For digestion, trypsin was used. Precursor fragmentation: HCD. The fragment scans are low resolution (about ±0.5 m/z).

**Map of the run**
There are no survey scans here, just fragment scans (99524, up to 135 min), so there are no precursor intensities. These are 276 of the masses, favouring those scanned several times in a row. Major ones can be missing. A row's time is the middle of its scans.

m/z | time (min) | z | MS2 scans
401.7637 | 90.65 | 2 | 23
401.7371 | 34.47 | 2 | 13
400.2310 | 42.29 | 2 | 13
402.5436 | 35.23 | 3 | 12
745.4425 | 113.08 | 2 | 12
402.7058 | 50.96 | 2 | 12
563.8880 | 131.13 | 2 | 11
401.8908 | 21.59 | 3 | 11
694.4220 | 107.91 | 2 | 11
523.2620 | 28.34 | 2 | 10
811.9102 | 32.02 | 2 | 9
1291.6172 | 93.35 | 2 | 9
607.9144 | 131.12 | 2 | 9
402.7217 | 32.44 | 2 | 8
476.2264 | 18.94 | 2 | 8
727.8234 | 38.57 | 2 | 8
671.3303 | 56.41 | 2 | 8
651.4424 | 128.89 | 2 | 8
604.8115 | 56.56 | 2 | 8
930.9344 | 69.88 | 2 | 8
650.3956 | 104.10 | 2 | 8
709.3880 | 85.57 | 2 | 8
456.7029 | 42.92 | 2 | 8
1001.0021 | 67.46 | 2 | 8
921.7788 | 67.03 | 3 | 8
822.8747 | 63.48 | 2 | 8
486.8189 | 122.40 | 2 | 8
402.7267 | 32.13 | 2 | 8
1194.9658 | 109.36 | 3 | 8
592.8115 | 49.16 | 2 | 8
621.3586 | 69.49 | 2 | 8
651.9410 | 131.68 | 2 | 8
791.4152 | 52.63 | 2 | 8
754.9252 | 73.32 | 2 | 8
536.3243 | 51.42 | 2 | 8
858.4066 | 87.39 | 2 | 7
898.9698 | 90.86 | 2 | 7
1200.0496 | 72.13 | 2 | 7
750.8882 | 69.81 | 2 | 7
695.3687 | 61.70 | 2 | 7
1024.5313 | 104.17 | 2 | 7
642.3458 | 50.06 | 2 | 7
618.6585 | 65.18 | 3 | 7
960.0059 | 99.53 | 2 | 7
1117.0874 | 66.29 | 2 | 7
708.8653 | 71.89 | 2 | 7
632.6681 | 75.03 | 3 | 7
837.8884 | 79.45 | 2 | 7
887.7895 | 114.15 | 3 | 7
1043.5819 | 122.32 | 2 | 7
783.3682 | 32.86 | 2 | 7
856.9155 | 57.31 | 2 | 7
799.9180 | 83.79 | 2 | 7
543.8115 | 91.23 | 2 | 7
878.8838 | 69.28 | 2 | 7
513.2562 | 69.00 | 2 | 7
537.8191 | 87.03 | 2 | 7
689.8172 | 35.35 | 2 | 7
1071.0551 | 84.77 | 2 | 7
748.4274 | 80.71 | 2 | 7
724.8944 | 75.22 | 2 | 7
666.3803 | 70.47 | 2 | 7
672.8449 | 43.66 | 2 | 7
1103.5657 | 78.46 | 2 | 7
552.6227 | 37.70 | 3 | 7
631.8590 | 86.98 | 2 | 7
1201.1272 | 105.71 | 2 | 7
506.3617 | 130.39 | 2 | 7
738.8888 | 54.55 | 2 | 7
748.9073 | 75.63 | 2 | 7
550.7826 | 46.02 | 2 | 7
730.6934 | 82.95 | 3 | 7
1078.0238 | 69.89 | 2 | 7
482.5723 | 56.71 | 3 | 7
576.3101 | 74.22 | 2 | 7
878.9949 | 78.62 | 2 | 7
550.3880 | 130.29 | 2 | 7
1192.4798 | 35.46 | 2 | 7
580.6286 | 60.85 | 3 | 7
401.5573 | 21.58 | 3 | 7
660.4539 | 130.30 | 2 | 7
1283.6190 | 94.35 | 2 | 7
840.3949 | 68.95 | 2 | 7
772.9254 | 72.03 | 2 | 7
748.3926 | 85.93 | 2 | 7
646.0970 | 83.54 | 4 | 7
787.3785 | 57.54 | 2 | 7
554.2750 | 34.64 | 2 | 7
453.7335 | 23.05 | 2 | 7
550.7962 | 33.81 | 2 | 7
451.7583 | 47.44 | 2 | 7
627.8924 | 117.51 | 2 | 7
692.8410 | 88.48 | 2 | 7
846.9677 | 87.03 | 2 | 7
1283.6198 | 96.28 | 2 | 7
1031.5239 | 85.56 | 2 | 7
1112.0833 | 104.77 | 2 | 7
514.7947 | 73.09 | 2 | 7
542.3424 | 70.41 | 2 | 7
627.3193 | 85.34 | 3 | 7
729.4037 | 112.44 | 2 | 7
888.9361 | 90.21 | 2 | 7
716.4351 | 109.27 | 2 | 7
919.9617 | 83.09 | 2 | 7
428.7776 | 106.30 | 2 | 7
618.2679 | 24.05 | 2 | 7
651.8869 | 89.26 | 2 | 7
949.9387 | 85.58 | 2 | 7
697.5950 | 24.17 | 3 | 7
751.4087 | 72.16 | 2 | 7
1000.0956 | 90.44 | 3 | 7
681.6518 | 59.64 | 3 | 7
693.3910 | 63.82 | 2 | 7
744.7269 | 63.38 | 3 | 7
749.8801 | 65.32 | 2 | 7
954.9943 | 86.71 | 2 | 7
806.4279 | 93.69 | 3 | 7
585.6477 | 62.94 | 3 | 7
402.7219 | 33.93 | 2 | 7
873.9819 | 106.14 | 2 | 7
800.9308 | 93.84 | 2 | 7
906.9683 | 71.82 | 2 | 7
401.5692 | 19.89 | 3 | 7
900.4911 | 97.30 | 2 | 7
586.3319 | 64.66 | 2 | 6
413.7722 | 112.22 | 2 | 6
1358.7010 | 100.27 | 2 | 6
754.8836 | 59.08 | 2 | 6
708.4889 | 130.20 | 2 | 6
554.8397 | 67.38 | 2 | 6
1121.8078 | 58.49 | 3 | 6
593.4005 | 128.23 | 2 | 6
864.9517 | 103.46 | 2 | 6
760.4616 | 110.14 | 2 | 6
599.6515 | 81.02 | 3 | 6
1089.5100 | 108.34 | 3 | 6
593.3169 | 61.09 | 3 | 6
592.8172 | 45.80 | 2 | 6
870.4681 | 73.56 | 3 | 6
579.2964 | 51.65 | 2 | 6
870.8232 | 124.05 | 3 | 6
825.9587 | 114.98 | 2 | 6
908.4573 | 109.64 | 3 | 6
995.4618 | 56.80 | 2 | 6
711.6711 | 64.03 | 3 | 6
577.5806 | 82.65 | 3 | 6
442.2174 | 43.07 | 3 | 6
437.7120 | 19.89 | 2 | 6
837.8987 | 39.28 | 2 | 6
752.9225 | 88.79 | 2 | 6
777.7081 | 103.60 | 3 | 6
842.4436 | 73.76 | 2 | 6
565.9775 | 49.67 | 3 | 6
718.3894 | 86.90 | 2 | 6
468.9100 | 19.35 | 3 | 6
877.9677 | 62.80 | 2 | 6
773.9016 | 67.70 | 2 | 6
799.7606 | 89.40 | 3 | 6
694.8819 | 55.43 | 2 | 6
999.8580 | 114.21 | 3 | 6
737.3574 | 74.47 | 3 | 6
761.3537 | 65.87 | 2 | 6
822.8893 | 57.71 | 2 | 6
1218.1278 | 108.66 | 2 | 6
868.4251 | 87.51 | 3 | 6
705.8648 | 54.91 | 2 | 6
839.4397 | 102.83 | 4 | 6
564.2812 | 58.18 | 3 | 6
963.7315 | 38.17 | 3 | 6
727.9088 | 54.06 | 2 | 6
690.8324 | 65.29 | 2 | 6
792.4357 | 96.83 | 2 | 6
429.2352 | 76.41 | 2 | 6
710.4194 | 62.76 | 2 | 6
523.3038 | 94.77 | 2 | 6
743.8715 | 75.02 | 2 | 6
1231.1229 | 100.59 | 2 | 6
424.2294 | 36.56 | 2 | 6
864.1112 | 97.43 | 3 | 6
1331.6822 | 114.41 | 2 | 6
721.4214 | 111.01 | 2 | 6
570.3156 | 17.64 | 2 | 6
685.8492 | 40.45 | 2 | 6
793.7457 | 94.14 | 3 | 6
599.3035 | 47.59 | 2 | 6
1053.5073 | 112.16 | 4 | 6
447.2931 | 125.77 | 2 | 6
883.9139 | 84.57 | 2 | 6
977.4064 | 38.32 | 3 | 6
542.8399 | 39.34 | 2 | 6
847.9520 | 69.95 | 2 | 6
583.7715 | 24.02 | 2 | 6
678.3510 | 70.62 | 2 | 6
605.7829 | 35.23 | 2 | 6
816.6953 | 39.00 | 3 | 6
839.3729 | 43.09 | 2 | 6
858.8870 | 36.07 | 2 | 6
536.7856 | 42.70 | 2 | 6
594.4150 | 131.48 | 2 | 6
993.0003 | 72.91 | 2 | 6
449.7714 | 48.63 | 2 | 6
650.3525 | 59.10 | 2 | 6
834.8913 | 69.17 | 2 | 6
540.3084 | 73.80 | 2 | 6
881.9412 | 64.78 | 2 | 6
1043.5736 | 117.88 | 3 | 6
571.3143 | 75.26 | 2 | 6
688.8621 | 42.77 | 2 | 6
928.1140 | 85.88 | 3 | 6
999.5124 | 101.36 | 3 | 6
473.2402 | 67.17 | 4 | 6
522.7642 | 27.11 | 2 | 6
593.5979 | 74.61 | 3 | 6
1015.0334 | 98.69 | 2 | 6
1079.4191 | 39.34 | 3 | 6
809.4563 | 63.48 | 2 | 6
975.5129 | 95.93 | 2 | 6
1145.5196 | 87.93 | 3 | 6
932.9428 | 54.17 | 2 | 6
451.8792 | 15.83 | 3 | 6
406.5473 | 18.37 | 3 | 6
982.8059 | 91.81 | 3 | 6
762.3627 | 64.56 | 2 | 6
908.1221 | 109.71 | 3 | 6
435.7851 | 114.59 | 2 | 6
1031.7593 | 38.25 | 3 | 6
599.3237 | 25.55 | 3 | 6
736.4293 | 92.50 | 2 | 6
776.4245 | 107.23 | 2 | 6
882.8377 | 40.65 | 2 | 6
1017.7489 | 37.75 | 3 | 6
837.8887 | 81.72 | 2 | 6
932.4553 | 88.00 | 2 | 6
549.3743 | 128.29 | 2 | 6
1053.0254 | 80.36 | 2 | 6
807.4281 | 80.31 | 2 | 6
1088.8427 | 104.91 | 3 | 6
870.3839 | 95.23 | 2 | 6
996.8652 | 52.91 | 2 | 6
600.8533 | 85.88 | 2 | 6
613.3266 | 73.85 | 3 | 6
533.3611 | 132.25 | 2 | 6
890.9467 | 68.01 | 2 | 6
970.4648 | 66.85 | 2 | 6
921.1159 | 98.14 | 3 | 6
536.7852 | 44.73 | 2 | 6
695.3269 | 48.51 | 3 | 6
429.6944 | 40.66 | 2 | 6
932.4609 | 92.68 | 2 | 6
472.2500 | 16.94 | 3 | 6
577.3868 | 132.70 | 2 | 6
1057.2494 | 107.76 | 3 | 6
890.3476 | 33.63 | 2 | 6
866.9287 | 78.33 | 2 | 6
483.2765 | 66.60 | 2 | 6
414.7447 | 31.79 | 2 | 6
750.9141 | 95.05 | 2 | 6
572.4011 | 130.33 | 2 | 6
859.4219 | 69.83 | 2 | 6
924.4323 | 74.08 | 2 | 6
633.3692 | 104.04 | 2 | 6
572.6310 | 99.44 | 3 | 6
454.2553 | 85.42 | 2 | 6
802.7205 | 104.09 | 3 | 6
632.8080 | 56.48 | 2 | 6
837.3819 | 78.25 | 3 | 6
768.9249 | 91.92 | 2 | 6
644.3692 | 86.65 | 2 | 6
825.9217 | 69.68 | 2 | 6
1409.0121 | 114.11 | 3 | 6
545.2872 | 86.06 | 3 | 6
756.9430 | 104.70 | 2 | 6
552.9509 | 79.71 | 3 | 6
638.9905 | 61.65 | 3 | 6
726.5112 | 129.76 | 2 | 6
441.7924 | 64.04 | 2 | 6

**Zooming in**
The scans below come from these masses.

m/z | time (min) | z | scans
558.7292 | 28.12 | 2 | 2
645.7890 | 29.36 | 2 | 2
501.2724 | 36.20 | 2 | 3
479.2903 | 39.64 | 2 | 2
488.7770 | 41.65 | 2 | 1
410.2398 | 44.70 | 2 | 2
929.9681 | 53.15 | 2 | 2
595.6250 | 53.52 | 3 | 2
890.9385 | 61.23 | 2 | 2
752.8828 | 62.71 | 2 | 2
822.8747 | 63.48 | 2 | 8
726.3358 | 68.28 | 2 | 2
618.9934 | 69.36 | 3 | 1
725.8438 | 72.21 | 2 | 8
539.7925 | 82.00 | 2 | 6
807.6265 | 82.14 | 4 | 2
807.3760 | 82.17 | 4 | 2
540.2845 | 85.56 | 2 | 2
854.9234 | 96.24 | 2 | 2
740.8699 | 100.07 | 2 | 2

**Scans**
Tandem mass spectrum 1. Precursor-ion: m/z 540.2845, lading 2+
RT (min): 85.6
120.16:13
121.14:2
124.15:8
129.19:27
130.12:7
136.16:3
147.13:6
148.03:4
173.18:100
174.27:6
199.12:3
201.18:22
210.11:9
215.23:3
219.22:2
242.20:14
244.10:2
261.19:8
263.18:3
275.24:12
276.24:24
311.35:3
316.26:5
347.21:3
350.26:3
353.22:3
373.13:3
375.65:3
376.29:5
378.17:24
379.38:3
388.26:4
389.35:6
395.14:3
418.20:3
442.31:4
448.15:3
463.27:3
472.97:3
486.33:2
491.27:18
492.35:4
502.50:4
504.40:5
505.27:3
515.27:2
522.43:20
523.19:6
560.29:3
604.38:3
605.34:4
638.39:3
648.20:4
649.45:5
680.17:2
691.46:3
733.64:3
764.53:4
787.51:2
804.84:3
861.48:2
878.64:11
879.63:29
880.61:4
Best match: SLDDFLIKQ[+0.9840] (prob. 0.95)
Assigned peaks:
120.16:13 imm F
121.14:2 none
124.15:8 none
129.19:27 none
130.12:7 none
136.16:3 none
147.13:6 none
148.03:4 none
173.18:100 a(2)
174.27:6 none
199.12:3 none
201.18:22 b(2)
210.11:9 none
215.23:3 none
219.22:2 none
242.20:14 none
244.10:2 none
261.19:8 none
263.18:3 none
275.24:12 none
276.24:24 y(2)
311.35:3 none
316.26:5 b(3)
347.21:3 none
350.26:3 none
353.22:3 none
373.13:3 none
375.65:3 none
376.29:5 none
378.17:24 none
379.38:3 none
388.26:4 none
389.35:6 y(3)
395.14:3 none
418.20:3 none
442.31:4 none
448.15:3 none
463.27:3 none
472.97:3 none
486.33:2 none
491.27:18 none
492.35:4 none
502.50:4 y(4)
504.40:5 none
505.27:3 none
515.27:2 none
522.43:20 none
523.19:6 none
560.29:3 b(5)-H2O
604.38:3 none
605.34:4 none
638.39:3 none
648.20:4 none
649.45:5 y(5)
680.17:2 none
691.46:3 b(6)
733.64:3 none
764.53:4 y(6)
787.51:2 none
804.84:3 none
861.48:2 y(7)-H2O
878.64:11 none
879.63:29 y(7)
880.61:4 y(7) iso1

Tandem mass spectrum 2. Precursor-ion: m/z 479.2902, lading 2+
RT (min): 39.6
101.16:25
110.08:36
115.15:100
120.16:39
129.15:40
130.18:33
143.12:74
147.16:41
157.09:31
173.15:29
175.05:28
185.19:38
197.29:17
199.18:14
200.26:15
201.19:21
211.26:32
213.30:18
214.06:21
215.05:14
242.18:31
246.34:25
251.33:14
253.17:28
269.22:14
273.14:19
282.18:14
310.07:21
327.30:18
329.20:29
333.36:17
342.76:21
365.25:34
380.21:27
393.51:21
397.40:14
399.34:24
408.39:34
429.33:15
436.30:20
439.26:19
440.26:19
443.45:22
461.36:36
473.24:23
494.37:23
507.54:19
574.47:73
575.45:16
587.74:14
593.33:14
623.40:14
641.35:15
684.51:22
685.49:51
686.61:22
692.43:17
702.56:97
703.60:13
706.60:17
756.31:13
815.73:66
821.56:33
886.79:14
Best match: AALQTNLVK (prob. 0.99)
Assigned peaks:
101.16:25 none
110.08:36 none
115.15:100 a(2)
120.16:39 none
129.15:40 y(1)-H2O
130.18:33 none
143.12:74 b(2)
147.16:41 y(1)
157.09:31 none
173.15:29 none
175.05:28 none
185.19:38 none
197.29:17 none
199.18:14 none
200.26:15 none
201.19:21 none
211.26:32 none
213.30:18 none
214.06:21 none
215.05:14 none
242.18:31 none
246.34:25 y(2)
251.33:14 none
253.17:28 none
269.22:14 none
273.14:19 none
282.18:14 none
310.07:21 none
327.30:18 none
329.20:29 none
333.36:17 none
342.76:21 none
365.25:34 none
380.21:27 none
393.51:21 none
397.40:14 none
399.34:24 none
408.39:34 y(7)(2+)
429.33:15 none
436.30:20 none
439.26:19 none
440.26:19 none
443.45:22 none
461.36:36 none
473.24:23 y(4)
494.37:23 none
507.54:19 none
574.47:73 y(5)
575.45:16 y(5) iso1
587.74:14 none
593.33:14 none
623.40:14 none
641.35:15 none
684.51:22 y(6)-H2O or a(7)
685.49:51 none
686.61:22 none
692.43:17 none
702.56:97 y(6)
703.60:13 y(6) iso1
706.60:17 none
756.31:13 none
815.73:66 y(7)
821.56:33 none
886.79:14 y(8)

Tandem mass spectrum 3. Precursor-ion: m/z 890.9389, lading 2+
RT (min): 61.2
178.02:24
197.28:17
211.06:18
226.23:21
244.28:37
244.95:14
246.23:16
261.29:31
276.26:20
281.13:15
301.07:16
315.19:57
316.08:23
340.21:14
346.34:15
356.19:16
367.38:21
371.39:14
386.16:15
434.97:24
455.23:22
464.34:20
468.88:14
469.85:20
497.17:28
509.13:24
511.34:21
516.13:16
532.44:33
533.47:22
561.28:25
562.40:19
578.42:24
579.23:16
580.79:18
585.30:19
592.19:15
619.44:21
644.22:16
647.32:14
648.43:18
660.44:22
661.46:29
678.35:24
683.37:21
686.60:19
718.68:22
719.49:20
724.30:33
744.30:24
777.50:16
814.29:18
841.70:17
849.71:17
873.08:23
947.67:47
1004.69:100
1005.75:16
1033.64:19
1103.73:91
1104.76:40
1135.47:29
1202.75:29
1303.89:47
Best match: DQAYTVVGGGDSVSAINK (prob. 0.99)
Assigned peaks:
178.02:24 none
197.28:17 none
211.06:18 none
226.23:21 b(2)-H2O
244.28:37 b(2)
244.95:14 none
246.23:16 none
261.29:31 y(2)
276.26:20 none
281.13:15 none
301.07:16 none
315.19:57 b(3)
316.08:23 none
340.21:14 none
346.34:15 none
356.19:16 none
367.38:21 none
371.39:14 none
386.16:15 none
434.97:24 none
455.23:22 none
464.34:20 none
468.88:14 none
469.85:20 none
497.17:28 none
509.13:24 none
511.34:21 none
516.13:16 none
532.44:33 y(5)
533.47:22 none
561.28:25 b(5)-H2O
562.40:19 none
578.42:24 none
579.23:16 none
580.79:18 none
585.30:19 none
592.19:15 none
619.44:21 none
644.22:16 none
647.32:14 none
648.43:18 none
660.44:22 b(6)-H2O
661.46:29 b(6)-NH3
678.35:24 b(6)
683.37:21 none
686.60:19 none
718.68:22 y(7)
719.49:20 none
724.30:33 none
744.30:24 none
777.50:16 b(7)
814.29:18 none
841.70:17 none
849.71:17 none
873.08:23 none
947.67:47 y(10)
1004.69:100 y(11)
1005.75:16 y(11) iso1
1033.64:19 none
1103.73:91 y(12)
1104.76:40 y(12) iso1
1135.47:29 none
1202.75:29 y(13)
1303.89:47 y(14)

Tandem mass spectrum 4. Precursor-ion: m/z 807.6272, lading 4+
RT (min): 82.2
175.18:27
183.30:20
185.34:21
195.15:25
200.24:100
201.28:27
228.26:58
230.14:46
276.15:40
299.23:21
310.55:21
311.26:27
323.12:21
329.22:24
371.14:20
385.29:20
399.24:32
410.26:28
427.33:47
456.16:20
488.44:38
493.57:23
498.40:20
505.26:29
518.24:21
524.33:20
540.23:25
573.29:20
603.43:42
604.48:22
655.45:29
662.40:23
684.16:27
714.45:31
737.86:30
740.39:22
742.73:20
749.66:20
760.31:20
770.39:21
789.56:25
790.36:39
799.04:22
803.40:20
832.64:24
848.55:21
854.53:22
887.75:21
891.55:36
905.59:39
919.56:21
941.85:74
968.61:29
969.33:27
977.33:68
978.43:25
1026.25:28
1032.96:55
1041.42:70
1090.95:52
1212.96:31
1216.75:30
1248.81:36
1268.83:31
Best match: NLTQM[+15.9949]QADEVQATN[+0.9840]FNHATQDLHDAIER (prob. 0.70) or NLTQM[+15.9949]QADEVQATNFNHATQDLHDAIER at M+1 (prob. 0.10) or NLTQM[+15.9949]QADEVQATNFN[+0.9840]HATQDLHDAIER (prob. 0.05)
Either deamidation, or the instrument picked a heavier isotope.
Assigned peaks, taking the likeliest candidate:
175.18:27 y(1)
183.30:20 none
185.34:21 none
195.15:25 none
200.24:100 a(2)
201.28:27 none
228.26:58 b(2)
230.14:46 none
276.15:40 none
299.23:21 none
310.55:21 none
311.26:27 b(3)-H2O
323.12:21 none
329.22:24 b(3)
371.14:20 none
385.29:20 none
399.24:32 none
410.26:28 none
427.33:47 y(7)(2+)
456.16:20 none
488.44:38 y(4)
493.57:23 none
498.40:20 none
505.26:29 none
518.24:21 none
524.33:20 none
540.23:25 none
573.29:20 none
603.43:42 y(5)
604.48:22 none
655.45:29 none
662.40:23 none
684.16:27 none
714.45:31 b(6)-H2O
737.86:30 none
740.39:22 y(6)
742.73:20 none
749.66:20 none
760.31:20 none
770.39:21 none
789.56:25 none
790.36:39 none
799.04:22 none
803.40:20 none
832.64:24 none
848.55:21 none
854.53:22 none
887.75:21 none
891.55:36 y(15)(2+)
905.59:39 none
919.56:21 none
941.85:74 y(16)(2+)
968.61:29 y(8)
969.33:27 none
977.33:68 y(17)(2+)
978.43:25 none
1026.25:28 none
1032.96:55 none
1041.42:70 y(18)(2+)
1090.95:52 y(19)(2+)
1212.96:31 y(21)(2+)
1216.75:30 none
1248.81:36 y(22)(2+)
1268.83:31 y(11)

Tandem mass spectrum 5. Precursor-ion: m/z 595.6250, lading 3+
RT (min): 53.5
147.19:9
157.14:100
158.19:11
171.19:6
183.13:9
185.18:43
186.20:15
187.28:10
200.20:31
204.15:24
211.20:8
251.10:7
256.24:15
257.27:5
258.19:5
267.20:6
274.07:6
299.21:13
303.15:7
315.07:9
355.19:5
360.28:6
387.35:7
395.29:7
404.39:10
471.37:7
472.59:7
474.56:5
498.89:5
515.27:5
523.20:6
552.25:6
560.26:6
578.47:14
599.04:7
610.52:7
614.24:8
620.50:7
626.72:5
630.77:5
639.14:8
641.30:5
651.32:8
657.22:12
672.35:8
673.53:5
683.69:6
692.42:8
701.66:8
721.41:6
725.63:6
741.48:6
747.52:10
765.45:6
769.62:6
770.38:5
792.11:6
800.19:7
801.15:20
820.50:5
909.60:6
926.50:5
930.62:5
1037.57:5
Best match: unidentified

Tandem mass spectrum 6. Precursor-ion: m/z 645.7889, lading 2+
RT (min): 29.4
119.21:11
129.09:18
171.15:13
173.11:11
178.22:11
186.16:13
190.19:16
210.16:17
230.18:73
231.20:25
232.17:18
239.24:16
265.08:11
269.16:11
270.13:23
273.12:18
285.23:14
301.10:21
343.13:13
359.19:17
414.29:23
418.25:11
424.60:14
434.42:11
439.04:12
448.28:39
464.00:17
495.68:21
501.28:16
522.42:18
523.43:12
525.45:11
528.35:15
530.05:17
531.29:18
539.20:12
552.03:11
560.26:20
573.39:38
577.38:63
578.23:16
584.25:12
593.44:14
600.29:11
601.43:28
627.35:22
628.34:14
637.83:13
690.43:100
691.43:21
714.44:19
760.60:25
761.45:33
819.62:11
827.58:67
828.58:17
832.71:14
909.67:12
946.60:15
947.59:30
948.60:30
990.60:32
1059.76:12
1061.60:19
Best match: DGQYHLESEGR (prob. 0.99)
Assigned peaks:
119.21:11 none
129.09:18 none
171.15:13 none
173.11:11 b(2)
178.22:11 none
186.16:13 none
190.19:16 none
210.16:17 none
230.18:73 none
231.20:25 none
232.17:18 none
239.24:16 none
265.08:11 none
269.16:11 none
270.13:23 none
273.12:18 none
285.23:14 none
301.10:21 none
343.13:13 none
359.19:17 none
414.29:23 y(7)(2+)
418.25:11 none
424.60:14 none
434.42:11 none
439.04:12 none
448.28:39 y(4)
464.00:17 none
495.68:21 none
501.28:16 none
522.42:18 none
523.43:12 none
525.45:11 none
528.35:15 none
530.05:17 none
531.29:18 none
539.20:12 none
552.03:11 none
560.26:20 none
573.39:38 a(5)
577.38:63 y(5)
578.23:16 y(5) iso1
584.25:12 none
593.44:14 none
600.29:11 none
601.43:28 b(5)
627.35:22 none
628.34:14 none
637.83:13 none
690.43:100 y(6)
691.43:21 y(6) iso1
714.44:19 b(6)
760.60:25 none
761.45:33 none
819.62:11 none
827.58:67 y(7)
828.58:17 y(7) iso1
832.71:14 none
909.67:12 none
946.60:15 none
947.59:30 none
948.60:30 none
990.60:32 y(8)
1059.76:12 none
1061.60:19 none

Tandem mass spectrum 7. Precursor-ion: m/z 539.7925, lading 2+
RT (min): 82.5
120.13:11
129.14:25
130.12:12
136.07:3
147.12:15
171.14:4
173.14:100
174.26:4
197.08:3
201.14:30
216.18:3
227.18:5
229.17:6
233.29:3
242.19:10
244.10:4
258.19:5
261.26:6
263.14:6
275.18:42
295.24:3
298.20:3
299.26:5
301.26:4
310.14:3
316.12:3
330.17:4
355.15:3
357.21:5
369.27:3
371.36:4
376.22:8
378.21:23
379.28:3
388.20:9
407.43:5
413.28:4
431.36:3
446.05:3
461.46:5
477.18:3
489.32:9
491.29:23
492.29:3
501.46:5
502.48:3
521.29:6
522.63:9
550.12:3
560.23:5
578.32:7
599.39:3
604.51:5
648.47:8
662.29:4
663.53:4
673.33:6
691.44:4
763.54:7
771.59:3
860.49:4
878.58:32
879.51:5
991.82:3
Relative to scan 1, this peptide measures about 0.98 Da lighter. Shared peaks include that scan's b(2), b(3) and b(6).
Best match: SLDDFLIKQ (prob. 0.99)
Assigned peaks:
120.13:11 imm F
129.14:25 y(1)-H2O
130.12:12 none
136.07:3 none
147.12:15 y(1)
171.14:4 none
173.14:100 a(2)
174.26:4 none
197.08:3 none
201.14:30 b(2)
216.18:3 none
227.18:5 none
229.17:6 none
233.29:3 none
242.19:10 none
244.10:4 none
258.19:5 y(2)-NH3
261.26:6 none
263.14:6 none
275.18:42 y(2)
295.24:3 none
298.20:3 b(3)-H2O
299.26:5 none
301.26:4 none
310.14:3 none
316.12:3 b(3)
330.17:4 none
355.15:3 none
357.21:5 none
369.27:3 none
371.36:4 y(3)-NH3
376.22:8 none
378.21:23 none
379.28:3 none
388.20:9 y(3)
407.43:5 none
413.28:4 b(4)-H2O
431.36:3 none
446.05:3 none
461.46:5 none
477.18:3 none
489.32:9 none
491.29:23 none
492.29:3 none
501.46:5 y(4)
502.48:3 none
521.29:6 none
522.63:9 none
550.12:3 none
560.23:5 b(5)-H2O
578.32:7 b(5)
599.39:3 none
604.51:5 none
648.47:8 y(5)
662.29:4 none
663.53:4 none
673.33:6 b(6)-H2O
691.44:4 b(6)
763.54:7 y(6)
771.59:3 none
860.49:4 y(7)-H2O
878.58:32 y(7)
879.51:5 y(7) iso1
991.82:3 none

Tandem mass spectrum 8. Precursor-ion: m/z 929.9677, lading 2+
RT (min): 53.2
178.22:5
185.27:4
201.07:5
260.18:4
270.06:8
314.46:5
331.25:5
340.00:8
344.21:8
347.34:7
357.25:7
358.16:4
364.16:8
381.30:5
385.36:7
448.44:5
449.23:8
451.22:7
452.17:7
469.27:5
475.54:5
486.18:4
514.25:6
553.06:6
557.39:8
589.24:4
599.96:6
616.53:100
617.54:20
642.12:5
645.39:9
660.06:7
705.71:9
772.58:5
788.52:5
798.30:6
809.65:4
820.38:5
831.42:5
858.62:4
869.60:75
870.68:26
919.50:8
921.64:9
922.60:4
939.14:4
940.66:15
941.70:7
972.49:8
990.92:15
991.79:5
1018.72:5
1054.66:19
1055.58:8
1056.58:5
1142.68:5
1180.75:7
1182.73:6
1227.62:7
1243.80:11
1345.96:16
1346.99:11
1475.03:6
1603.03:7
Best match: AGQGAEYQNAPGVPATSLK (prob. 0.99)
Assigned peaks:
178.22:5 none
185.27:4 none
201.07:5 none
260.18:4 y(2)
270.06:8 none
314.46:5 none
331.25:5 none
340.00:8 none
344.21:8 none
347.34:7 y(3)
357.25:7 a(5)
358.16:4 none
364.16:8 none
381.30:5 none
385.36:7 b(5)
448.44:5 y(4)
449.23:8 none
451.22:7 none
452.17:7 none
469.27:5 none
475.54:5 none
486.18:4 none
514.25:6 b(6)
553.06:6 none
557.39:8 none
589.24:4 none
599.96:6 none
616.53:100 y(6)
617.54:20 y(6) iso1
642.12:5 none
645.39:9 none
660.06:7 none
705.71:9 none
772.58:5 y(8)
788.52:5 b(8)-NH3
798.30:6 none
809.65:4 none
820.38:5 none
831.42:5 none
858.62:4 none
869.60:75 y(9)
870.68:26 y(9) iso1
919.50:8 b(9)
921.64:9 none
922.60:4 none
939.14:4 none
940.66:15 y(10)
941.70:7 y(10) iso1
972.49:8 b(10)-H2O
990.92:15 none
991.79:5 none
1018.72:5 none
1054.66:19 y(11)
1055.58:8 y(11) iso1
1056.58:5 none
1142.68:5 none
1180.75:7 none
1182.73:6 y(12)
1227.62:7 none
1243.80:11 b(13)
1345.96:16 y(13)
1346.99:11 y(13) iso1
1475.03:6 none
1603.03:7 y(16)

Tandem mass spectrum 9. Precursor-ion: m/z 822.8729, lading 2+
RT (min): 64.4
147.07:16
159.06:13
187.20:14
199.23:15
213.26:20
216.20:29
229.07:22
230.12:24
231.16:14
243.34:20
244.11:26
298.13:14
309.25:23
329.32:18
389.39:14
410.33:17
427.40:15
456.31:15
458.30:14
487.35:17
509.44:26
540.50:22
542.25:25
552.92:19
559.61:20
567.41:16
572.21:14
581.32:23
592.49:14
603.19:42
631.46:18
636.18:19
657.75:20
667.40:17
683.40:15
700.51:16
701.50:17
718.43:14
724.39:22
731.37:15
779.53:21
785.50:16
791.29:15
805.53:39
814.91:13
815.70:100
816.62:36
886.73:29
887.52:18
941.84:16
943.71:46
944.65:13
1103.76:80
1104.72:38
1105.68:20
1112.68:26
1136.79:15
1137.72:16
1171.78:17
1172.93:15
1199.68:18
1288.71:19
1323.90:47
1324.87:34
Best match: SSM[+15.9949]GYC[+57.0215]GAPDLTTLR (prob. 0.99)
Assigned peaks:
147.07:16 a(2)
159.06:13 none
187.20:14 none
199.23:15 none
213.26:20 none
216.20:29 none
229.07:22 none
230.12:24 none
231.16:14 none
243.34:20 none
244.11:26 none
298.13:14 none
309.25:23 none
329.32:18 none
389.39:14 y(3)
410.33:17 none
427.40:15 none
456.31:15 none
458.30:14 none
487.35:17 none
509.44:26 none
540.50:22 none
542.25:25 b(5)
552.92:19 none
559.61:20 none
567.41:16 none
572.21:14 none
581.32:23 none
592.49:14 none
603.19:42 none
631.46:18 none
636.18:19 none
657.75:20 none
667.40:17 none
683.40:15 none
700.51:16 y(6)-H2O
701.50:17 y(6)-NH3
718.43:14 y(6)
724.39:22 none
731.37:15 none
779.53:21 y(14)(2+)
785.50:16 none
791.29:15 none
805.53:39 none
814.91:13 none
815.70:100 y(7)
816.62:36 y(7) iso1
886.73:29 y(8)
887.52:18 none
941.84:16 none
943.71:46 y(9)
944.65:13 y(9) iso1
1103.76:80 y(10)
1104.72:38 y(10) iso1
1105.68:20 none
1112.68:26 none
1136.79:15 none
1137.72:16 b(11)-H2O
1171.78:17 none
1172.93:15 none
1199.68:18 none
1288.71:19 none
1323.90:47 y(12)
1324.87:34 y(12) iso1

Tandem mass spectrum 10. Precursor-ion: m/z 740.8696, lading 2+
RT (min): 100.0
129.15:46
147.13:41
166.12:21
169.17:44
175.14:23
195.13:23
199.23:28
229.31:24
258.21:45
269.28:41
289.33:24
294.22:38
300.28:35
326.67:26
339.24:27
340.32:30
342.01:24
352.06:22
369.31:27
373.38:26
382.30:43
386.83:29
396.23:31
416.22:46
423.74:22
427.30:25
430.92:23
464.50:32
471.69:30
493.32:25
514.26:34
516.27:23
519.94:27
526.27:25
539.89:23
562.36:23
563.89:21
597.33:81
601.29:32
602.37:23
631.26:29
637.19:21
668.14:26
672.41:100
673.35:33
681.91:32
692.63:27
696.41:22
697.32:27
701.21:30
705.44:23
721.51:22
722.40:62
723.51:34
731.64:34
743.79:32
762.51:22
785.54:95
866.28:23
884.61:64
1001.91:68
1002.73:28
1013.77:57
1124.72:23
Best match: [-17.0265]-QVEQEVLASGYFK (prob. 0.99)
Assigned peaks:
129.15:46 y(1)-H2O
147.13:41 y(1)
166.12:21 none
169.17:44 none
175.14:23 none
195.13:23 none
199.23:28 none
229.31:24 none
258.21:45 none
269.28:41 none
289.33:24 none
294.22:38 y(2)
300.28:35 none
326.67:26 none
339.24:27 none
340.32:30 b(3)
342.01:24 none
352.06:22 none
369.31:27 none
373.38:26 none
382.30:43 none
386.83:29 none
396.23:31 none
416.22:46 none
423.74:22 none
427.30:25 none
430.92:23 none
464.50:32 none
471.69:30 none
493.32:25 none
514.26:34 y(4)
516.27:23 none
519.94:27 none
526.27:25 none
539.89:23 none
562.36:23 none
563.89:21 none
597.33:81 b(5)
601.29:32 y(5)
602.37:23 none
631.26:29 none
637.19:21 none
668.14:26 none
672.41:100 y(6)
673.35:33 y(6) iso1
681.91:32 none
692.63:27 none
696.41:22 b(6)
697.32:27 none
701.21:30 none
705.44:23 none
721.51:22 none
722.40:62 none
723.51:34 none
731.64:34 prec-H2O(2+)
743.79:32 none
762.51:22 none
785.54:95 y(7)
866.28:23 none
884.61:64 y(8)
1001.91:68 none
1002.73:28 none
1013.77:57 y(9)
1124.72:23 y(10)-NH3

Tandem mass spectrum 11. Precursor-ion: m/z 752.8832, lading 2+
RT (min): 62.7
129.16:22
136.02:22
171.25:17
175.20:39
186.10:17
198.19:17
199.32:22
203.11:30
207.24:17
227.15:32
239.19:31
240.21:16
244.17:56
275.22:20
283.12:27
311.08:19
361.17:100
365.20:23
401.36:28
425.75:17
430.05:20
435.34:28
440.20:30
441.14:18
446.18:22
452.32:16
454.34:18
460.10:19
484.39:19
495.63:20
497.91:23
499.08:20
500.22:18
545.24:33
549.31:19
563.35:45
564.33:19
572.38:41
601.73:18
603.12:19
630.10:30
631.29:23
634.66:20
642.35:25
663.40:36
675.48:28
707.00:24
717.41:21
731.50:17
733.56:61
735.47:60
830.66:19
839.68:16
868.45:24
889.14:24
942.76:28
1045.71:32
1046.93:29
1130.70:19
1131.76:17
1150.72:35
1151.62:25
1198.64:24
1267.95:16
Best match: IIQGGM[+15.9949]GVAVSDWR (prob. 0.99)
Assigned peaks:
129.16:22 none
136.02:22 none
171.25:17 none
175.20:39 y(1)
186.10:17 none
198.19:17 none
199.32:22 a(2)
203.11:30 none
207.24:17 none
227.15:32 b(2)
239.19:31 none
240.21:16 none
244.17:56 none
275.22:20 none
283.12:27 none
311.08:19 none
361.17:100 y(2)
365.20:23 none
401.36:28 none
425.75:17 none
430.05:20 none
435.34:28 none
440.20:30 none
441.14:18 none
446.18:22 none
452.32:16 b(5)-NH3
454.34:18 none
460.10:19 none
484.39:19 none
495.63:20 none
497.91:23 none
499.08:20 none
500.22:18 none
545.24:33 none
549.31:19 none
563.35:45 y(4)
564.33:19 y(4) iso1
572.38:41 none
601.73:18 none
603.12:19 none
630.10:30 none
631.29:23 none
634.66:20 none
642.35:25 none
663.40:36 none
675.48:28 none
707.00:24 none
717.41:21 none
731.50:17 none
733.56:61 y(6)
735.47:60 none
830.66:19 none
839.68:16 none
868.45:24 none
889.14:24 none
942.76:28 b(10)
1045.71:32 none
1046.93:29 none
1130.70:19 none
1131.76:17 none
1150.72:35 y(11)
1151.62:25 y(11) iso1
1198.64:24 none
1267.95:16 none

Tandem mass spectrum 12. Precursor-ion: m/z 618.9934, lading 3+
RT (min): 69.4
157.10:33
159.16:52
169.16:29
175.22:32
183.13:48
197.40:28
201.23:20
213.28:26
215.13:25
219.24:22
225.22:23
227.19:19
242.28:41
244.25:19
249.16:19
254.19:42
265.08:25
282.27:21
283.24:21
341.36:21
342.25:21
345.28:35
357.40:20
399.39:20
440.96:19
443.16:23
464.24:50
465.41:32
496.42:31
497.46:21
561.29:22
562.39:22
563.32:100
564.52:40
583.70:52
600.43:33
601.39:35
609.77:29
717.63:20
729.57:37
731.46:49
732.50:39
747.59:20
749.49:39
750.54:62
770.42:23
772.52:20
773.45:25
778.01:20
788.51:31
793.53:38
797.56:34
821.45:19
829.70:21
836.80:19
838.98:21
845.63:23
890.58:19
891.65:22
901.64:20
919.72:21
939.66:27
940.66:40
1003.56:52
Best match: no confident match

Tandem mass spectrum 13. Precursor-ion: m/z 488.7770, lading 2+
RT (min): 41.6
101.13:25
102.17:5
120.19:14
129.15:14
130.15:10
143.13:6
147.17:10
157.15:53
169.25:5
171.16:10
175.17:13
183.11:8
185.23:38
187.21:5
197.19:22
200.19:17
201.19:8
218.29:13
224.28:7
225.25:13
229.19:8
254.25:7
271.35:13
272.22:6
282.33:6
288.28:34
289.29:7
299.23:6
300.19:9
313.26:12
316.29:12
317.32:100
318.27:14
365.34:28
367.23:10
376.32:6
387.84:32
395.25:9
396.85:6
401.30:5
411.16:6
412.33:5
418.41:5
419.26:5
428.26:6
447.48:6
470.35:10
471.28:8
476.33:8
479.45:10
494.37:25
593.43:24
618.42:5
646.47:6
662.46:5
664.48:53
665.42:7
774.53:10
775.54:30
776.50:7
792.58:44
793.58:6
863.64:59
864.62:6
Best match: IAQAVEFAK (prob. 0.99)
Assigned peaks:
101.13:25 none
102.17:5 none
120.19:14 imm F
129.15:14 y(1)-H2O
130.15:10 none
143.13:6 none
147.17:10 y(1)
157.15:53 a(2)
169.25:5 none
171.16:10 none
175.17:13 none
183.11:8 none
185.23:38 b(2)
187.21:5 none
197.19:22 none
200.19:17 y(2)-H2O
201.19:8 none
218.29:13 y(2)
224.28:7 none
225.25:13 none
229.19:8 none
254.25:7 none
271.35:13 none
272.22:6 none
282.33:6 none
288.28:34 y(5)-H2O(2+)
289.29:7 none
299.23:6 none
300.19:9 none
313.26:12 b(3)
316.29:12 none
317.32:100 none
318.27:14 none
365.34:28 y(3)
367.23:10 b(4)-NH3
376.32:6 none
387.84:32 y(7)-H2O(2+)
395.25:9 none
396.85:6 y(7)(2+)
401.30:5 none
411.16:6 none
412.33:5 none
418.41:5 none
419.26:5 none
428.26:6 none
447.48:6 none
470.35:10 none
471.28:8 none
476.33:8 y(4)-H2O
479.45:10 none
494.37:25 y(4)
593.43:24 y(5)
618.42:5 none
646.47:6 y(6)-H2O
662.46:5 none
664.48:53 y(6)
665.42:7 y(6) iso1
774.53:10 y(7)-H2O
775.54:30 y(7)-NH3
776.50:7 y(7)-NH3 iso1
792.58:44 y(7)
793.58:6 y(7) iso1
863.64:59 y(8)
864.62:6 y(8) iso1

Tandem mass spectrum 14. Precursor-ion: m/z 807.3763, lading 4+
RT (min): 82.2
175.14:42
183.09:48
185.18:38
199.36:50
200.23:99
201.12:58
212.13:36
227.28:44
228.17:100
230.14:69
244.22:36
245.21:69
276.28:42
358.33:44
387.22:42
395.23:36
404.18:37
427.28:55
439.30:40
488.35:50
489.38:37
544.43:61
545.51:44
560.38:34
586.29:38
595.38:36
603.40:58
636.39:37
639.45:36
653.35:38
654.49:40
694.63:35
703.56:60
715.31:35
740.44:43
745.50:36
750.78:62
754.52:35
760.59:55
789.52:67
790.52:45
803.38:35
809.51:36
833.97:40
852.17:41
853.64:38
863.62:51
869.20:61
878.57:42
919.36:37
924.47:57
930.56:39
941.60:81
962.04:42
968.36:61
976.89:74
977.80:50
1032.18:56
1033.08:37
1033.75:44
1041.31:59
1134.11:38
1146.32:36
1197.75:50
Best match: NLTQM[+15.9949]QADEVQATNFNHATQDLHDAIER (prob. 0.99)
Assigned peaks:
175.14:42 y(1)
183.09:48 none
185.18:38 none
199.36:50 none
200.23:99 a(2)
201.12:58 none
212.13:36 none
227.28:44 none
228.17:100 b(2)
230.14:69 none
244.22:36 none
245.21:69 none
276.28:42 none
358.33:44 none
387.22:42 none
395.23:36 none
404.18:37 none
427.28:55 none
439.30:40 none
488.35:50 y(4)
489.38:37 none
544.43:61 none
545.51:44 none
560.38:34 none
586.29:38 none
595.38:36 none
603.40:58 y(5)
636.39:37 none
639.45:36 none
653.35:38 none
654.49:40 none
694.63:35 none
703.56:60 none
715.31:35 none
740.44:43 y(6)
745.50:36 none
750.78:62 none
754.52:35 none
760.59:55 none
789.52:67 none
790.52:45 none
803.38:35 b(7)
809.51:36 none
833.97:40 y(14)(2+)
852.17:41 none
853.64:38 y(7)
863.62:51 none
869.20:61 none
878.57:42 none
919.36:37 none
924.47:57 none
930.56:39 none
941.60:81 y(16)(2+)
962.04:42 none
968.36:61 none
976.89:74 y(17)(2+)
977.80:50 none
1032.18:56 none
1033.08:37 none
1033.75:44 none
1041.31:59 y(18)(2+)
1134.11:38 none
1146.32:36 none
1197.75:50 y(10)

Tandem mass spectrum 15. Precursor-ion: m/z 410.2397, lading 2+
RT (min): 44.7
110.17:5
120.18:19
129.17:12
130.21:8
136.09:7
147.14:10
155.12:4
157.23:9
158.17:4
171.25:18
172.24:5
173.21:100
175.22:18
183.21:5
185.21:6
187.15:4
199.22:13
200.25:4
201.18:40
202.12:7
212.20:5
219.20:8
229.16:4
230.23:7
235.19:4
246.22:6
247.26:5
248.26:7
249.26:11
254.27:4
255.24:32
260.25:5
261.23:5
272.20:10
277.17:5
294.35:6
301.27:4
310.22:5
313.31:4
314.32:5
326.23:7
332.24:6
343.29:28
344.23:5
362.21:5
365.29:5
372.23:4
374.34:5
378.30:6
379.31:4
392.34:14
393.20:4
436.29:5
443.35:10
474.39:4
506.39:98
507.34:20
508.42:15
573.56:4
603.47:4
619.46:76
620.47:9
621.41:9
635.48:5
Best match: SLIYAPR (prob. 0.99)
Assigned peaks:
110.17:5 none
120.18:19 none
129.17:12 none
130.21:8 none
136.09:7 imm Y
147.14:10 none
155.12:4 none
157.23:9 y(1)-H2O
158.17:4 none
171.25:18 none
172.24:5 none
173.21:100 a(2)
175.22:18 y(1)
183.21:5 b(2)-H2O
185.21:6 none
187.15:4 none
199.22:13 none
200.25:4 none
201.18:40 b(2)
202.12:7 none
212.20:5 none
219.20:8 none
229.16:4 none
230.23:7 none
235.19:4 none
246.22:6 none
247.26:5 none
248.26:7 none
249.26:11 none
254.27:4 none
255.24:32 y(2)-NH3
260.25:5 none
261.23:5 none
272.20:10 y(2)
277.17:5 none
294.35:6 none
301.27:4 none
310.22:5 none
313.31:4 none
314.32:5 b(3)
326.23:7 y(3)-NH3
332.24:6 none
343.29:28 y(3)
344.23:5 none
362.21:5 none
365.29:5 none
372.23:4 none
374.34:5 none
378.30:6 none
379.31:4 none
392.34:14 none
393.20:4 none
436.29:5 none
443.35:10 none
474.39:4 none
506.39:98 y(4)
507.34:20 y(4) iso1
508.42:15 none
573.56:4 none
603.47:4 none
619.46:76 y(5)
620.47:9 y(5) iso1
621.41:9 none
635.48:5 none

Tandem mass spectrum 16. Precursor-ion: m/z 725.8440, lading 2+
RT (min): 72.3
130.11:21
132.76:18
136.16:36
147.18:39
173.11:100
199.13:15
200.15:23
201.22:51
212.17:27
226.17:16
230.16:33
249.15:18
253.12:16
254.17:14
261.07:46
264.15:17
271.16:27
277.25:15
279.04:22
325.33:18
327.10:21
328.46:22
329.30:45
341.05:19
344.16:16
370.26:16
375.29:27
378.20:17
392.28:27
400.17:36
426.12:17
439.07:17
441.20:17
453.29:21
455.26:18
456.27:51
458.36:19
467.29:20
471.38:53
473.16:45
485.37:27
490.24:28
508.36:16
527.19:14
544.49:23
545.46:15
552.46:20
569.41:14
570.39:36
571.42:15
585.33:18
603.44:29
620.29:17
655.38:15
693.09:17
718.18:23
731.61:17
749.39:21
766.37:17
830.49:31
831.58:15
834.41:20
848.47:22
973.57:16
Best match: TVQAAVDYIDNNQ (prob. 0.99)
Assigned peaks:
130.11:21 y(1)-NH3
132.76:18 none
136.16:36 imm Y
147.18:39 y(1)
173.11:100 a(2)
199.13:15 none
200.15:23 none
201.22:51 b(2)
212.17:27 none
226.17:16 none
230.16:33 none
249.15:18 none
253.12:16 none
254.17:14 none
261.07:46 y(2)
264.15:17 none
271.16:27 none
277.25:15 none
279.04:22 none
325.33:18 none
327.10:21 none
328.46:22 none
329.30:45 b(3)
341.05:19 none
344.16:16 none
370.26:16 none
375.29:27 y(3)
378.20:17 none
392.28:27 none
400.17:36 b(4)
426.12:17 none
439.07:17 none
441.20:17 none
453.29:21 b(5)-H2O
455.26:18 none
456.27:51 none
458.36:19 none
467.29:20 none
471.38:53 b(5)
473.16:45 none
485.37:27 none
490.24:28 y(4)
508.36:16 none
527.19:14 none
544.49:23 none
545.46:15 none
552.46:20 b(6)-H2O
569.41:14 none
570.39:36 b(6)
571.42:15 b(6) iso1
585.33:18 y(5)-H2O
603.44:29 y(5)
620.29:17 none
655.38:15 none
693.09:17 none
718.18:23 none
731.61:17 none
749.39:21 y(6)-NH3
766.37:17 y(6)
830.49:31 b(8)-H2O
831.58:15 b(8)-H2O iso1
834.41:20 none
848.47:22 b(8)
973.57:16 none

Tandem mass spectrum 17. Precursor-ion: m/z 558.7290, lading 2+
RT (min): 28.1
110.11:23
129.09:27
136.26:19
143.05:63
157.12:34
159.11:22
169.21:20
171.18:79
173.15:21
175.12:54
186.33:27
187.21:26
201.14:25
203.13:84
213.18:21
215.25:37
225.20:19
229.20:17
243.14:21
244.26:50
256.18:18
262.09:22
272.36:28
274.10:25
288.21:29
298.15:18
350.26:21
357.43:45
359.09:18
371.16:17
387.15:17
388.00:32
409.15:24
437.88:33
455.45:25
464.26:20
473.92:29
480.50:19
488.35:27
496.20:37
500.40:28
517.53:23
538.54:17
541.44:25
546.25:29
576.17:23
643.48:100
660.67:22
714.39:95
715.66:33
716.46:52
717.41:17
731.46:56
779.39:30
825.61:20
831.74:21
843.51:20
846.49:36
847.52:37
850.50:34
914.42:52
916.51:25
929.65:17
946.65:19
Best match: SDAEAFSM[+15.9949]DK (prob. 0.99)
Assigned peaks:
110.11:23 none
129.09:27 none
136.26:19 none
143.05:63 none
157.12:34 none
159.11:22 none
169.21:20 none
171.18:79 none
173.15:21 none
175.12:54 a(2)
186.33:27 none
187.21:26 none
201.14:25 none
203.13:84 b(2)
213.18:21 none
215.25:37 none
225.20:19 none
229.20:17 none
243.14:21 none
244.26:50 none
256.18:18 b(3)-H2O
262.09:22 y(2)
272.36:28 none
274.10:25 b(3)
288.21:29 none
298.15:18 none
350.26:21 none
357.43:45 none
359.09:18 none
371.16:17 none
387.15:17 none
388.00:32 none
409.15:24 y(3)
437.88:33 none
455.45:25 none
464.26:20 none
473.92:29 none
480.50:19 none
488.35:27 none
496.20:37 y(4)
500.40:28 none
517.53:23 none
538.54:17 none
541.44:25 none
546.25:29 none
576.17:23 none
643.48:100 y(5)
660.67:22 none
714.39:95 y(6)
715.66:33 none
716.46:52 none
717.41:17 none
731.46:56 none
779.39:30 none
825.61:20 none
831.74:21 none
843.51:20 y(7)
846.49:36 none
847.52:37 none
850.50:34 none
914.42:52 y(8)
916.51:25 none
929.65:17 none
946.65:19 none

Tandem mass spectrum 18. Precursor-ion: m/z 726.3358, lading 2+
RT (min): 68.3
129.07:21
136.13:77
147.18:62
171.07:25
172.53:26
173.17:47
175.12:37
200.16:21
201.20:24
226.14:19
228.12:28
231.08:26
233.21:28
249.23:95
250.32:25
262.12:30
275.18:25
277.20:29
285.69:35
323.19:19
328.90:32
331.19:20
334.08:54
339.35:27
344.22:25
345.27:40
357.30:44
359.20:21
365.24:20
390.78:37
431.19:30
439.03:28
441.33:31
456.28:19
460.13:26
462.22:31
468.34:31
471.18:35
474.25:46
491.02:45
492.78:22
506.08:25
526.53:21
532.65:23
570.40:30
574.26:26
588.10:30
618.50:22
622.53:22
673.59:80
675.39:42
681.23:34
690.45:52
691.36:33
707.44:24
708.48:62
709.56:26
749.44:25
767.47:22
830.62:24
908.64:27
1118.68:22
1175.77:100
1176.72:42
Compared with scan 16, this peptide measures about 0.98 Da heavier. Shared peaks include scan 16's b(2), b(3), b(5), b(6) and y(1).
Best match: TVQAAVDYIDNN[+0.9840]Q (prob. 0.95)
Assigned peaks:
129.07:21 y(1)-H2O
136.13:77 imm Y
147.18:62 y(1)
171.07:25 none
172.53:26 none
173.17:47 a(2)
175.12:37 none
200.16:21 none
201.20:24 b(2)
226.14:19 none
228.12:28 none
231.08:26 none
233.21:28 none
249.23:95 none
250.32:25 none
262.12:30 y(2)
275.18:25 none
277.20:29 none
285.69:35 none
323.19:19 none
328.90:32 b(3)
331.19:20 none
334.08:54 none
339.35:27 none
344.22:25 none
345.27:40 none
357.30:44 none
359.20:21 none
365.24:20 none
390.78:37 none
431.19:30 none
439.03:28 none
441.33:31 none
456.28:19 none
460.13:26 none
462.22:31 none
468.34:31 none
471.18:35 b(5)
474.25:46 none
491.02:45 y(4)
492.78:22 none
506.08:25 none
526.53:21 none
532.65:23 none
570.40:30 b(6)
574.26:26 none
588.10:30 none
618.50:22 none
622.53:22 none
673.59:80 none
675.39:42 none
681.23:34 none
690.45:52 none
691.36:33 none
707.44:24 none
708.48:62 none
709.56:26 none
749.44:25 none
767.47:22 y(6)
830.62:24 none
908.64:27 none
1118.68:22 none
1175.77:100 none
1176.72:42 none

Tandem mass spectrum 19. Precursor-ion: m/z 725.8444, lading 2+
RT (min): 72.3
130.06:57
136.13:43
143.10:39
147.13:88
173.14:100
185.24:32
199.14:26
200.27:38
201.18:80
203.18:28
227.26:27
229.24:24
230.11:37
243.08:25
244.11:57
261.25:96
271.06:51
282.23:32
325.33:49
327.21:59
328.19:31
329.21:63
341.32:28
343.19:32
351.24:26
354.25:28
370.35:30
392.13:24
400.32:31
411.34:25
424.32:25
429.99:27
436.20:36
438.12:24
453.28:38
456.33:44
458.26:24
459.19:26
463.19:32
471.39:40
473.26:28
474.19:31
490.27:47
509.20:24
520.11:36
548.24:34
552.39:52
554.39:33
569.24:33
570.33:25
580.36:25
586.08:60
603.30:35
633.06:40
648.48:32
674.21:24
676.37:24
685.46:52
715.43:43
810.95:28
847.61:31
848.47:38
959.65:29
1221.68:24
The same precursor as scan 16 and at about the same time. The peaks in common include that scan's b(3), b(4), b(5), b(8), y(1), y(2), y(4) and y(5).
Best match: TVQAAVDYIDNNQ (prob. 0.99)
Assigned peaks:
130.06:57 none
136.13:43 imm Y
143.10:39 none
147.13:88 y(1)
173.14:100 a(2)
185.24:32 none
199.14:26 none
200.27:38 none
201.18:80 b(2)
203.18:28 none
227.26:27 none
229.24:24 none
230.11:37 none
243.08:25 y(2)-H2O
244.11:57 none
261.25:96 y(2)
271.06:51 none
282.23:32 none
325.33:49 none
327.21:59 none
328.19:31 none
329.21:63 b(3)
341.32:28 none
343.19:32 none
351.24:26 none
354.25:28 none
370.35:30 none
392.13:24 none
400.32:31 b(4)
411.34:25 none
424.32:25 none
429.99:27 none
436.20:36 none
438.12:24 none
453.28:38 b(5)-H2O
456.33:44 none
458.26:24 none
459.19:26 none
463.19:32 none
471.39:40 b(5)
473.26:28 y(4)-NH3
474.19:31 none
490.27:47 y(4)
509.20:24 none
520.11:36 none
548.24:34 none
552.39:52 b(6)-H2O
554.39:33 none
569.24:33 none
570.33:25 none
580.36:25 none
586.08:60 none
603.30:35 y(5)
633.06:40 none
648.48:32 none
674.21:24 none
676.37:24 none
685.46:52 b(7)
715.43:43 none
810.95:28 none
847.61:31 none
848.47:38 b(8)
959.65:29 none
1221.68:24 none

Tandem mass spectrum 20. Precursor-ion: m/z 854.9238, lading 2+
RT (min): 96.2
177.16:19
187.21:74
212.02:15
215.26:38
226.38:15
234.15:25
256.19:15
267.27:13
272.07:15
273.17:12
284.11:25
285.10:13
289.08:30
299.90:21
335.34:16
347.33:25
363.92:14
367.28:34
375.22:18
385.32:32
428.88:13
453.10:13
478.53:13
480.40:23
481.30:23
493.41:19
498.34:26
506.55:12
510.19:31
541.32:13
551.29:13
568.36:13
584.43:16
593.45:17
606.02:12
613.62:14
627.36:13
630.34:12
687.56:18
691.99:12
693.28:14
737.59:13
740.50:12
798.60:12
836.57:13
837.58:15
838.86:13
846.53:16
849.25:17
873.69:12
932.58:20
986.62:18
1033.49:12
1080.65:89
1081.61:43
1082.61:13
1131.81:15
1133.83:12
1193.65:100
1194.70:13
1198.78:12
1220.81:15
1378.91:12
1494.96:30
Best match: TISTLLGDDEIFDNR (prob. 0.90)
Assigned peaks:
177.16:19 none
187.21:74 a(2)
212.02:15 none
215.26:38 b(2)
226.38:15 none
234.15:25 none
256.19:15 none
267.27:13 none
272.07:15 none
273.17:12 none
284.11:25 b(3)-H2O
285.10:13 none
289.08:30 y(2)
299.90:21 none
335.34:16 none
347.33:25 none
363.92:14 none
367.28:34 none
375.22:18 a(4)
385.32:32 b(4)-H2O
428.88:13 none
453.10:13 none
478.53:13 none
480.40:23 none
481.30:23 none
493.41:19 none
498.34:26 b(5)-H2O
506.55:12 none
510.19:31 none
541.32:13 none
551.29:13 y(4)
568.36:13 none
584.43:16 none
593.45:17 none
606.02:12 none
613.62:14 none
627.36:13 none
630.34:12 none
687.56:18 none
691.99:12 none
693.28:14 none
737.59:13 none
740.50:12 none
798.60:12 none
836.57:13 none
837.58:15 none
838.86:13 none
846.53:16 none
849.25:17 none
873.69:12 none
932.58:20 none
986.62:18 none
1033.49:12 none
1080.65:89 y(9)
1081.61:43 y(9) iso1
1082.61:13 none
1131.81:15 none
1133.83:12 none
1193.65:100 y(10)
1194.70:13 y(10) iso1
1198.78:12 none
1220.81:15 none
1378.91:12 none
1494.96:30 y(13)

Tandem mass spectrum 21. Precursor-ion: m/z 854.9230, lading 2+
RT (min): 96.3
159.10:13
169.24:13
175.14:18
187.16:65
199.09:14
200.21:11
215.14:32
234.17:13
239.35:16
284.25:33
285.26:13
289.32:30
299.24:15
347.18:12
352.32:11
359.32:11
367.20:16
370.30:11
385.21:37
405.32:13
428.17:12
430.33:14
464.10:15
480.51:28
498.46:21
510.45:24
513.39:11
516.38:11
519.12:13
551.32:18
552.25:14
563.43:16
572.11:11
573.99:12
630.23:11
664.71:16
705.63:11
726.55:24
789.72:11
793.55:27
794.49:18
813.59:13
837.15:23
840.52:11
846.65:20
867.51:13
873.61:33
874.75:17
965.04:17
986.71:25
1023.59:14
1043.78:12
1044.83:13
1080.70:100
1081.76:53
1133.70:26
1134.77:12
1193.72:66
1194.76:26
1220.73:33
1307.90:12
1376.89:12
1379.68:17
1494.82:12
Same precursor as scan 20 and at about the same time. Shared peaks include scan 20's b(2), y(2), y(4), y(9), y(10) and y(13).
Best match: TISTLLGDDEIFDNR (prob. 0.99)
Assigned peaks:
159.10:13 none
169.24:13 none
175.14:18 y(1)
187.16:65 a(2)
199.09:14 none
200.21:11 none
215.14:32 b(2)
234.17:13 none
239.35:16 none
284.25:33 b(3)-H2O
285.26:13 none
289.32:30 y(2)
299.24:15 none
347.18:12 none
352.32:11 none
359.32:11 none
367.20:16 none
370.30:11 none
385.21:37 b(4)-H2O
405.32:13 none
428.17:12 none
430.33:14 none
464.10:15 none
480.51:28 none
498.46:21 b(5)-H2O
510.45:24 none
513.39:11 none
516.38:11 b(5)
519.12:13 none
551.32:18 y(4)
552.25:14 none
563.43:16 none
572.11:11 none
573.99:12 none
630.23:11 none
664.71:16 y(5)
705.63:11 none
726.55:24 none
789.72:11 none
793.55:27 y(6)
794.49:18 y(6) iso1
813.59:13 none
837.15:23 none
840.52:11 none
846.65:20 none
867.51:13 none
873.61:33 none
874.75:17 none
965.04:17 none
986.71:25 none
1023.59:14 y(8)
1043.78:12 none
1044.83:13 none
1080.70:100 y(9)
1081.76:53 y(9) iso1
1133.70:26 none
1134.77:12 none
1193.72:66 y(10)
1194.76:26 y(10) iso1
1220.73:33 none
1307.90:12 none
1376.89:12 none
1379.68:17 none
1494.82:12 y(13)

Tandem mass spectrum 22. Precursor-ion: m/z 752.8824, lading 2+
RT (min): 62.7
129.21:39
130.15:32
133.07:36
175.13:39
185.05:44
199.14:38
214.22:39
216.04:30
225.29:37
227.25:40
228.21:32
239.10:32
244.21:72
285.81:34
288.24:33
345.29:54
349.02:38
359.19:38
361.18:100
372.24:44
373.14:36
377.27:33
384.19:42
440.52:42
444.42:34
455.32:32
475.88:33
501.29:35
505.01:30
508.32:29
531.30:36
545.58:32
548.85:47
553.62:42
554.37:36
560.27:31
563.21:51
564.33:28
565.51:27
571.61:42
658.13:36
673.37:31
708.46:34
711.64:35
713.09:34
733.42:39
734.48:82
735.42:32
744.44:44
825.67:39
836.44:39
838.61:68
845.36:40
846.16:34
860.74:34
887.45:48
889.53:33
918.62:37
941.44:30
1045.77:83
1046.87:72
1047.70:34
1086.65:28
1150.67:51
Same precursor as scan 11 and at about the same time. Recurring here: scan 11's b(2), y(1), y(2), y(4), y(6) and y(11).
Best match: IIQGGM[+15.9949]GVAVSDWR (prob. 0.99)
Assigned peaks:
129.21:39 none
130.15:32 none
133.07:36 none
175.13:39 y(1)
185.05:44 none
199.14:38 a(2)
214.22:39 none
216.04:30 none
225.29:37 none
227.25:40 b(2)
228.21:32 none
239.10:32 none
244.21:72 none
285.81:34 none
288.24:33 none
345.29:54 none
349.02:38 none
359.19:38 none
361.18:100 y(2)
372.24:44 none
373.14:36 none
377.27:33 none
384.19:42 none
440.52:42 none
444.42:34 none
455.32:32 none
475.88:33 none
501.29:35 none
505.01:30 none
508.32:29 none
531.30:36 none
545.58:32 none
548.85:47 none
553.62:42 none
554.37:36 none
560.27:31 none
563.21:51 y(4)
564.33:28 none
565.51:27 none
571.61:42 none
658.13:36 none
673.37:31 b(7)
708.46:34 none
711.64:35 none
713.09:34 none
733.42:39 y(6)
734.48:82 none
735.42:32 none
744.44:44 none
825.67:39 none
836.44:39 none
838.61:68 none
845.36:40 none
846.16:34 none
860.74:34 none
887.45:48 none
889.53:33 y(8)
918.62:37 none
941.44:30 none
1045.77:83 none
1046.87:72 none
1047.70:34 none
1086.65:28 none
1150.67:51 y(11)

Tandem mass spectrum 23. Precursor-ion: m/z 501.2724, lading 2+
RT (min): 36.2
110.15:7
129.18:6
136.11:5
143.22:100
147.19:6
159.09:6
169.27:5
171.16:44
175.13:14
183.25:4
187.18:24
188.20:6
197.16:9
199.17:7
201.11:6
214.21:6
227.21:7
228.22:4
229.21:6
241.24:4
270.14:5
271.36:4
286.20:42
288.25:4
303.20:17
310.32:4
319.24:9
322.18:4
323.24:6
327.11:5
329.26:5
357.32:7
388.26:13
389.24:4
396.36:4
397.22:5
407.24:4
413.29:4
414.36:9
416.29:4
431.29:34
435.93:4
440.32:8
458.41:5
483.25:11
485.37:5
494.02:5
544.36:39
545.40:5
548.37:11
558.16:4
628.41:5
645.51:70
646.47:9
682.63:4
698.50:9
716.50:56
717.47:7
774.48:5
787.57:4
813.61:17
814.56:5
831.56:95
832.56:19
Best match: GLDATIQQR (prob. 0.99)
Assigned peaks:
110.15:7 none
129.18:6 none
136.11:5 none
143.22:100 a(2)
147.19:6 none
159.09:6 none
169.27:5 none
171.16:44 b(2)
175.13:14 y(1)
183.25:4 none
187.18:24 none
188.20:6 none
197.16:9 none
199.17:7 none
201.11:6 none
214.21:6 none
227.21:7 none
228.22:4 none
229.21:6 none
241.24:4 none
270.14:5 none
271.36:4 none
286.20:42 b(3)
288.25:4 none
303.20:17 y(2)
310.32:4 none
319.24:9 none
322.18:4 none
323.24:6 y(5)(2+)
327.11:5 none
329.26:5 a(4)
357.32:7 b(4)
388.26:13 none
389.24:4 none
396.36:4 none
397.22:5 none
407.24:4 none
413.29:4 y(3)-H2O
414.36:9 none
416.29:4 y(7)(2+)
431.29:34 y(3)
435.93:4 none
440.32:8 b(5)-H2O
458.41:5 b(5)
483.25:11 none
485.37:5 none
494.02:5 none
544.36:39 y(4)
545.40:5 y(4) iso1
548.37:11 none
558.16:4 none
628.41:5 y(5)-NH3
645.51:70 y(5)
646.47:9 y(5) iso1
682.63:4 none
698.50:9 y(6)-H2O
716.50:56 y(6)
717.47:7 y(6) iso1
774.48:5 none
787.57:4 none
813.61:17 none
814.56:5 none
831.56:95 y(7)
832.56:19 y(7) iso1

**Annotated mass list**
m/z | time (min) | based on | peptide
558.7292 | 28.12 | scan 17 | SDAEAFSM[+15.9949]DK
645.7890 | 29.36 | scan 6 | DGQYHLESEGR
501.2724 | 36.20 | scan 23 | GLDATIQQR
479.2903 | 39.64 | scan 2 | AALQTNLVK
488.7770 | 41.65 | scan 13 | IAQAVEFAK
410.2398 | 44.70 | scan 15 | SLIYAPR
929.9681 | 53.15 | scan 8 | AGQGAEYQNAPGVPATSLK
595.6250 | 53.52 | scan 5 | unknown
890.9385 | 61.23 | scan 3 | DQAYTVVGGGDSVSAINK
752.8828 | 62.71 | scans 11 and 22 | IIQGGM[+15.9949]GVAVSDWR
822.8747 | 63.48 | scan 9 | SSM[+15.9949]GYC[+57.0215]GAPDLTTLR
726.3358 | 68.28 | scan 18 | TVQAAVDYIDNN[+0.9840]Q
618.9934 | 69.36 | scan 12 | unknown
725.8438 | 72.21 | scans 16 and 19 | TVQAAVDYIDNNQ
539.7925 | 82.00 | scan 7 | SLDDFLIKQ
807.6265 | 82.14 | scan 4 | NLTQM[+15.9949]QADEVQATN[+0.9840]FNHATQDLHDAIER (uncertain)
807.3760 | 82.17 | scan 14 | NLTQM[+15.9949]QADEVQATNFNHATQDLHDAIER
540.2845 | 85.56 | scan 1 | SLDDFLIKQ[+0.9840]
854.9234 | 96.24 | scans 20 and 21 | TISTLLGDDEIFDNR
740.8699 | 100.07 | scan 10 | [-17.0265]-QVEQEVLASGYFK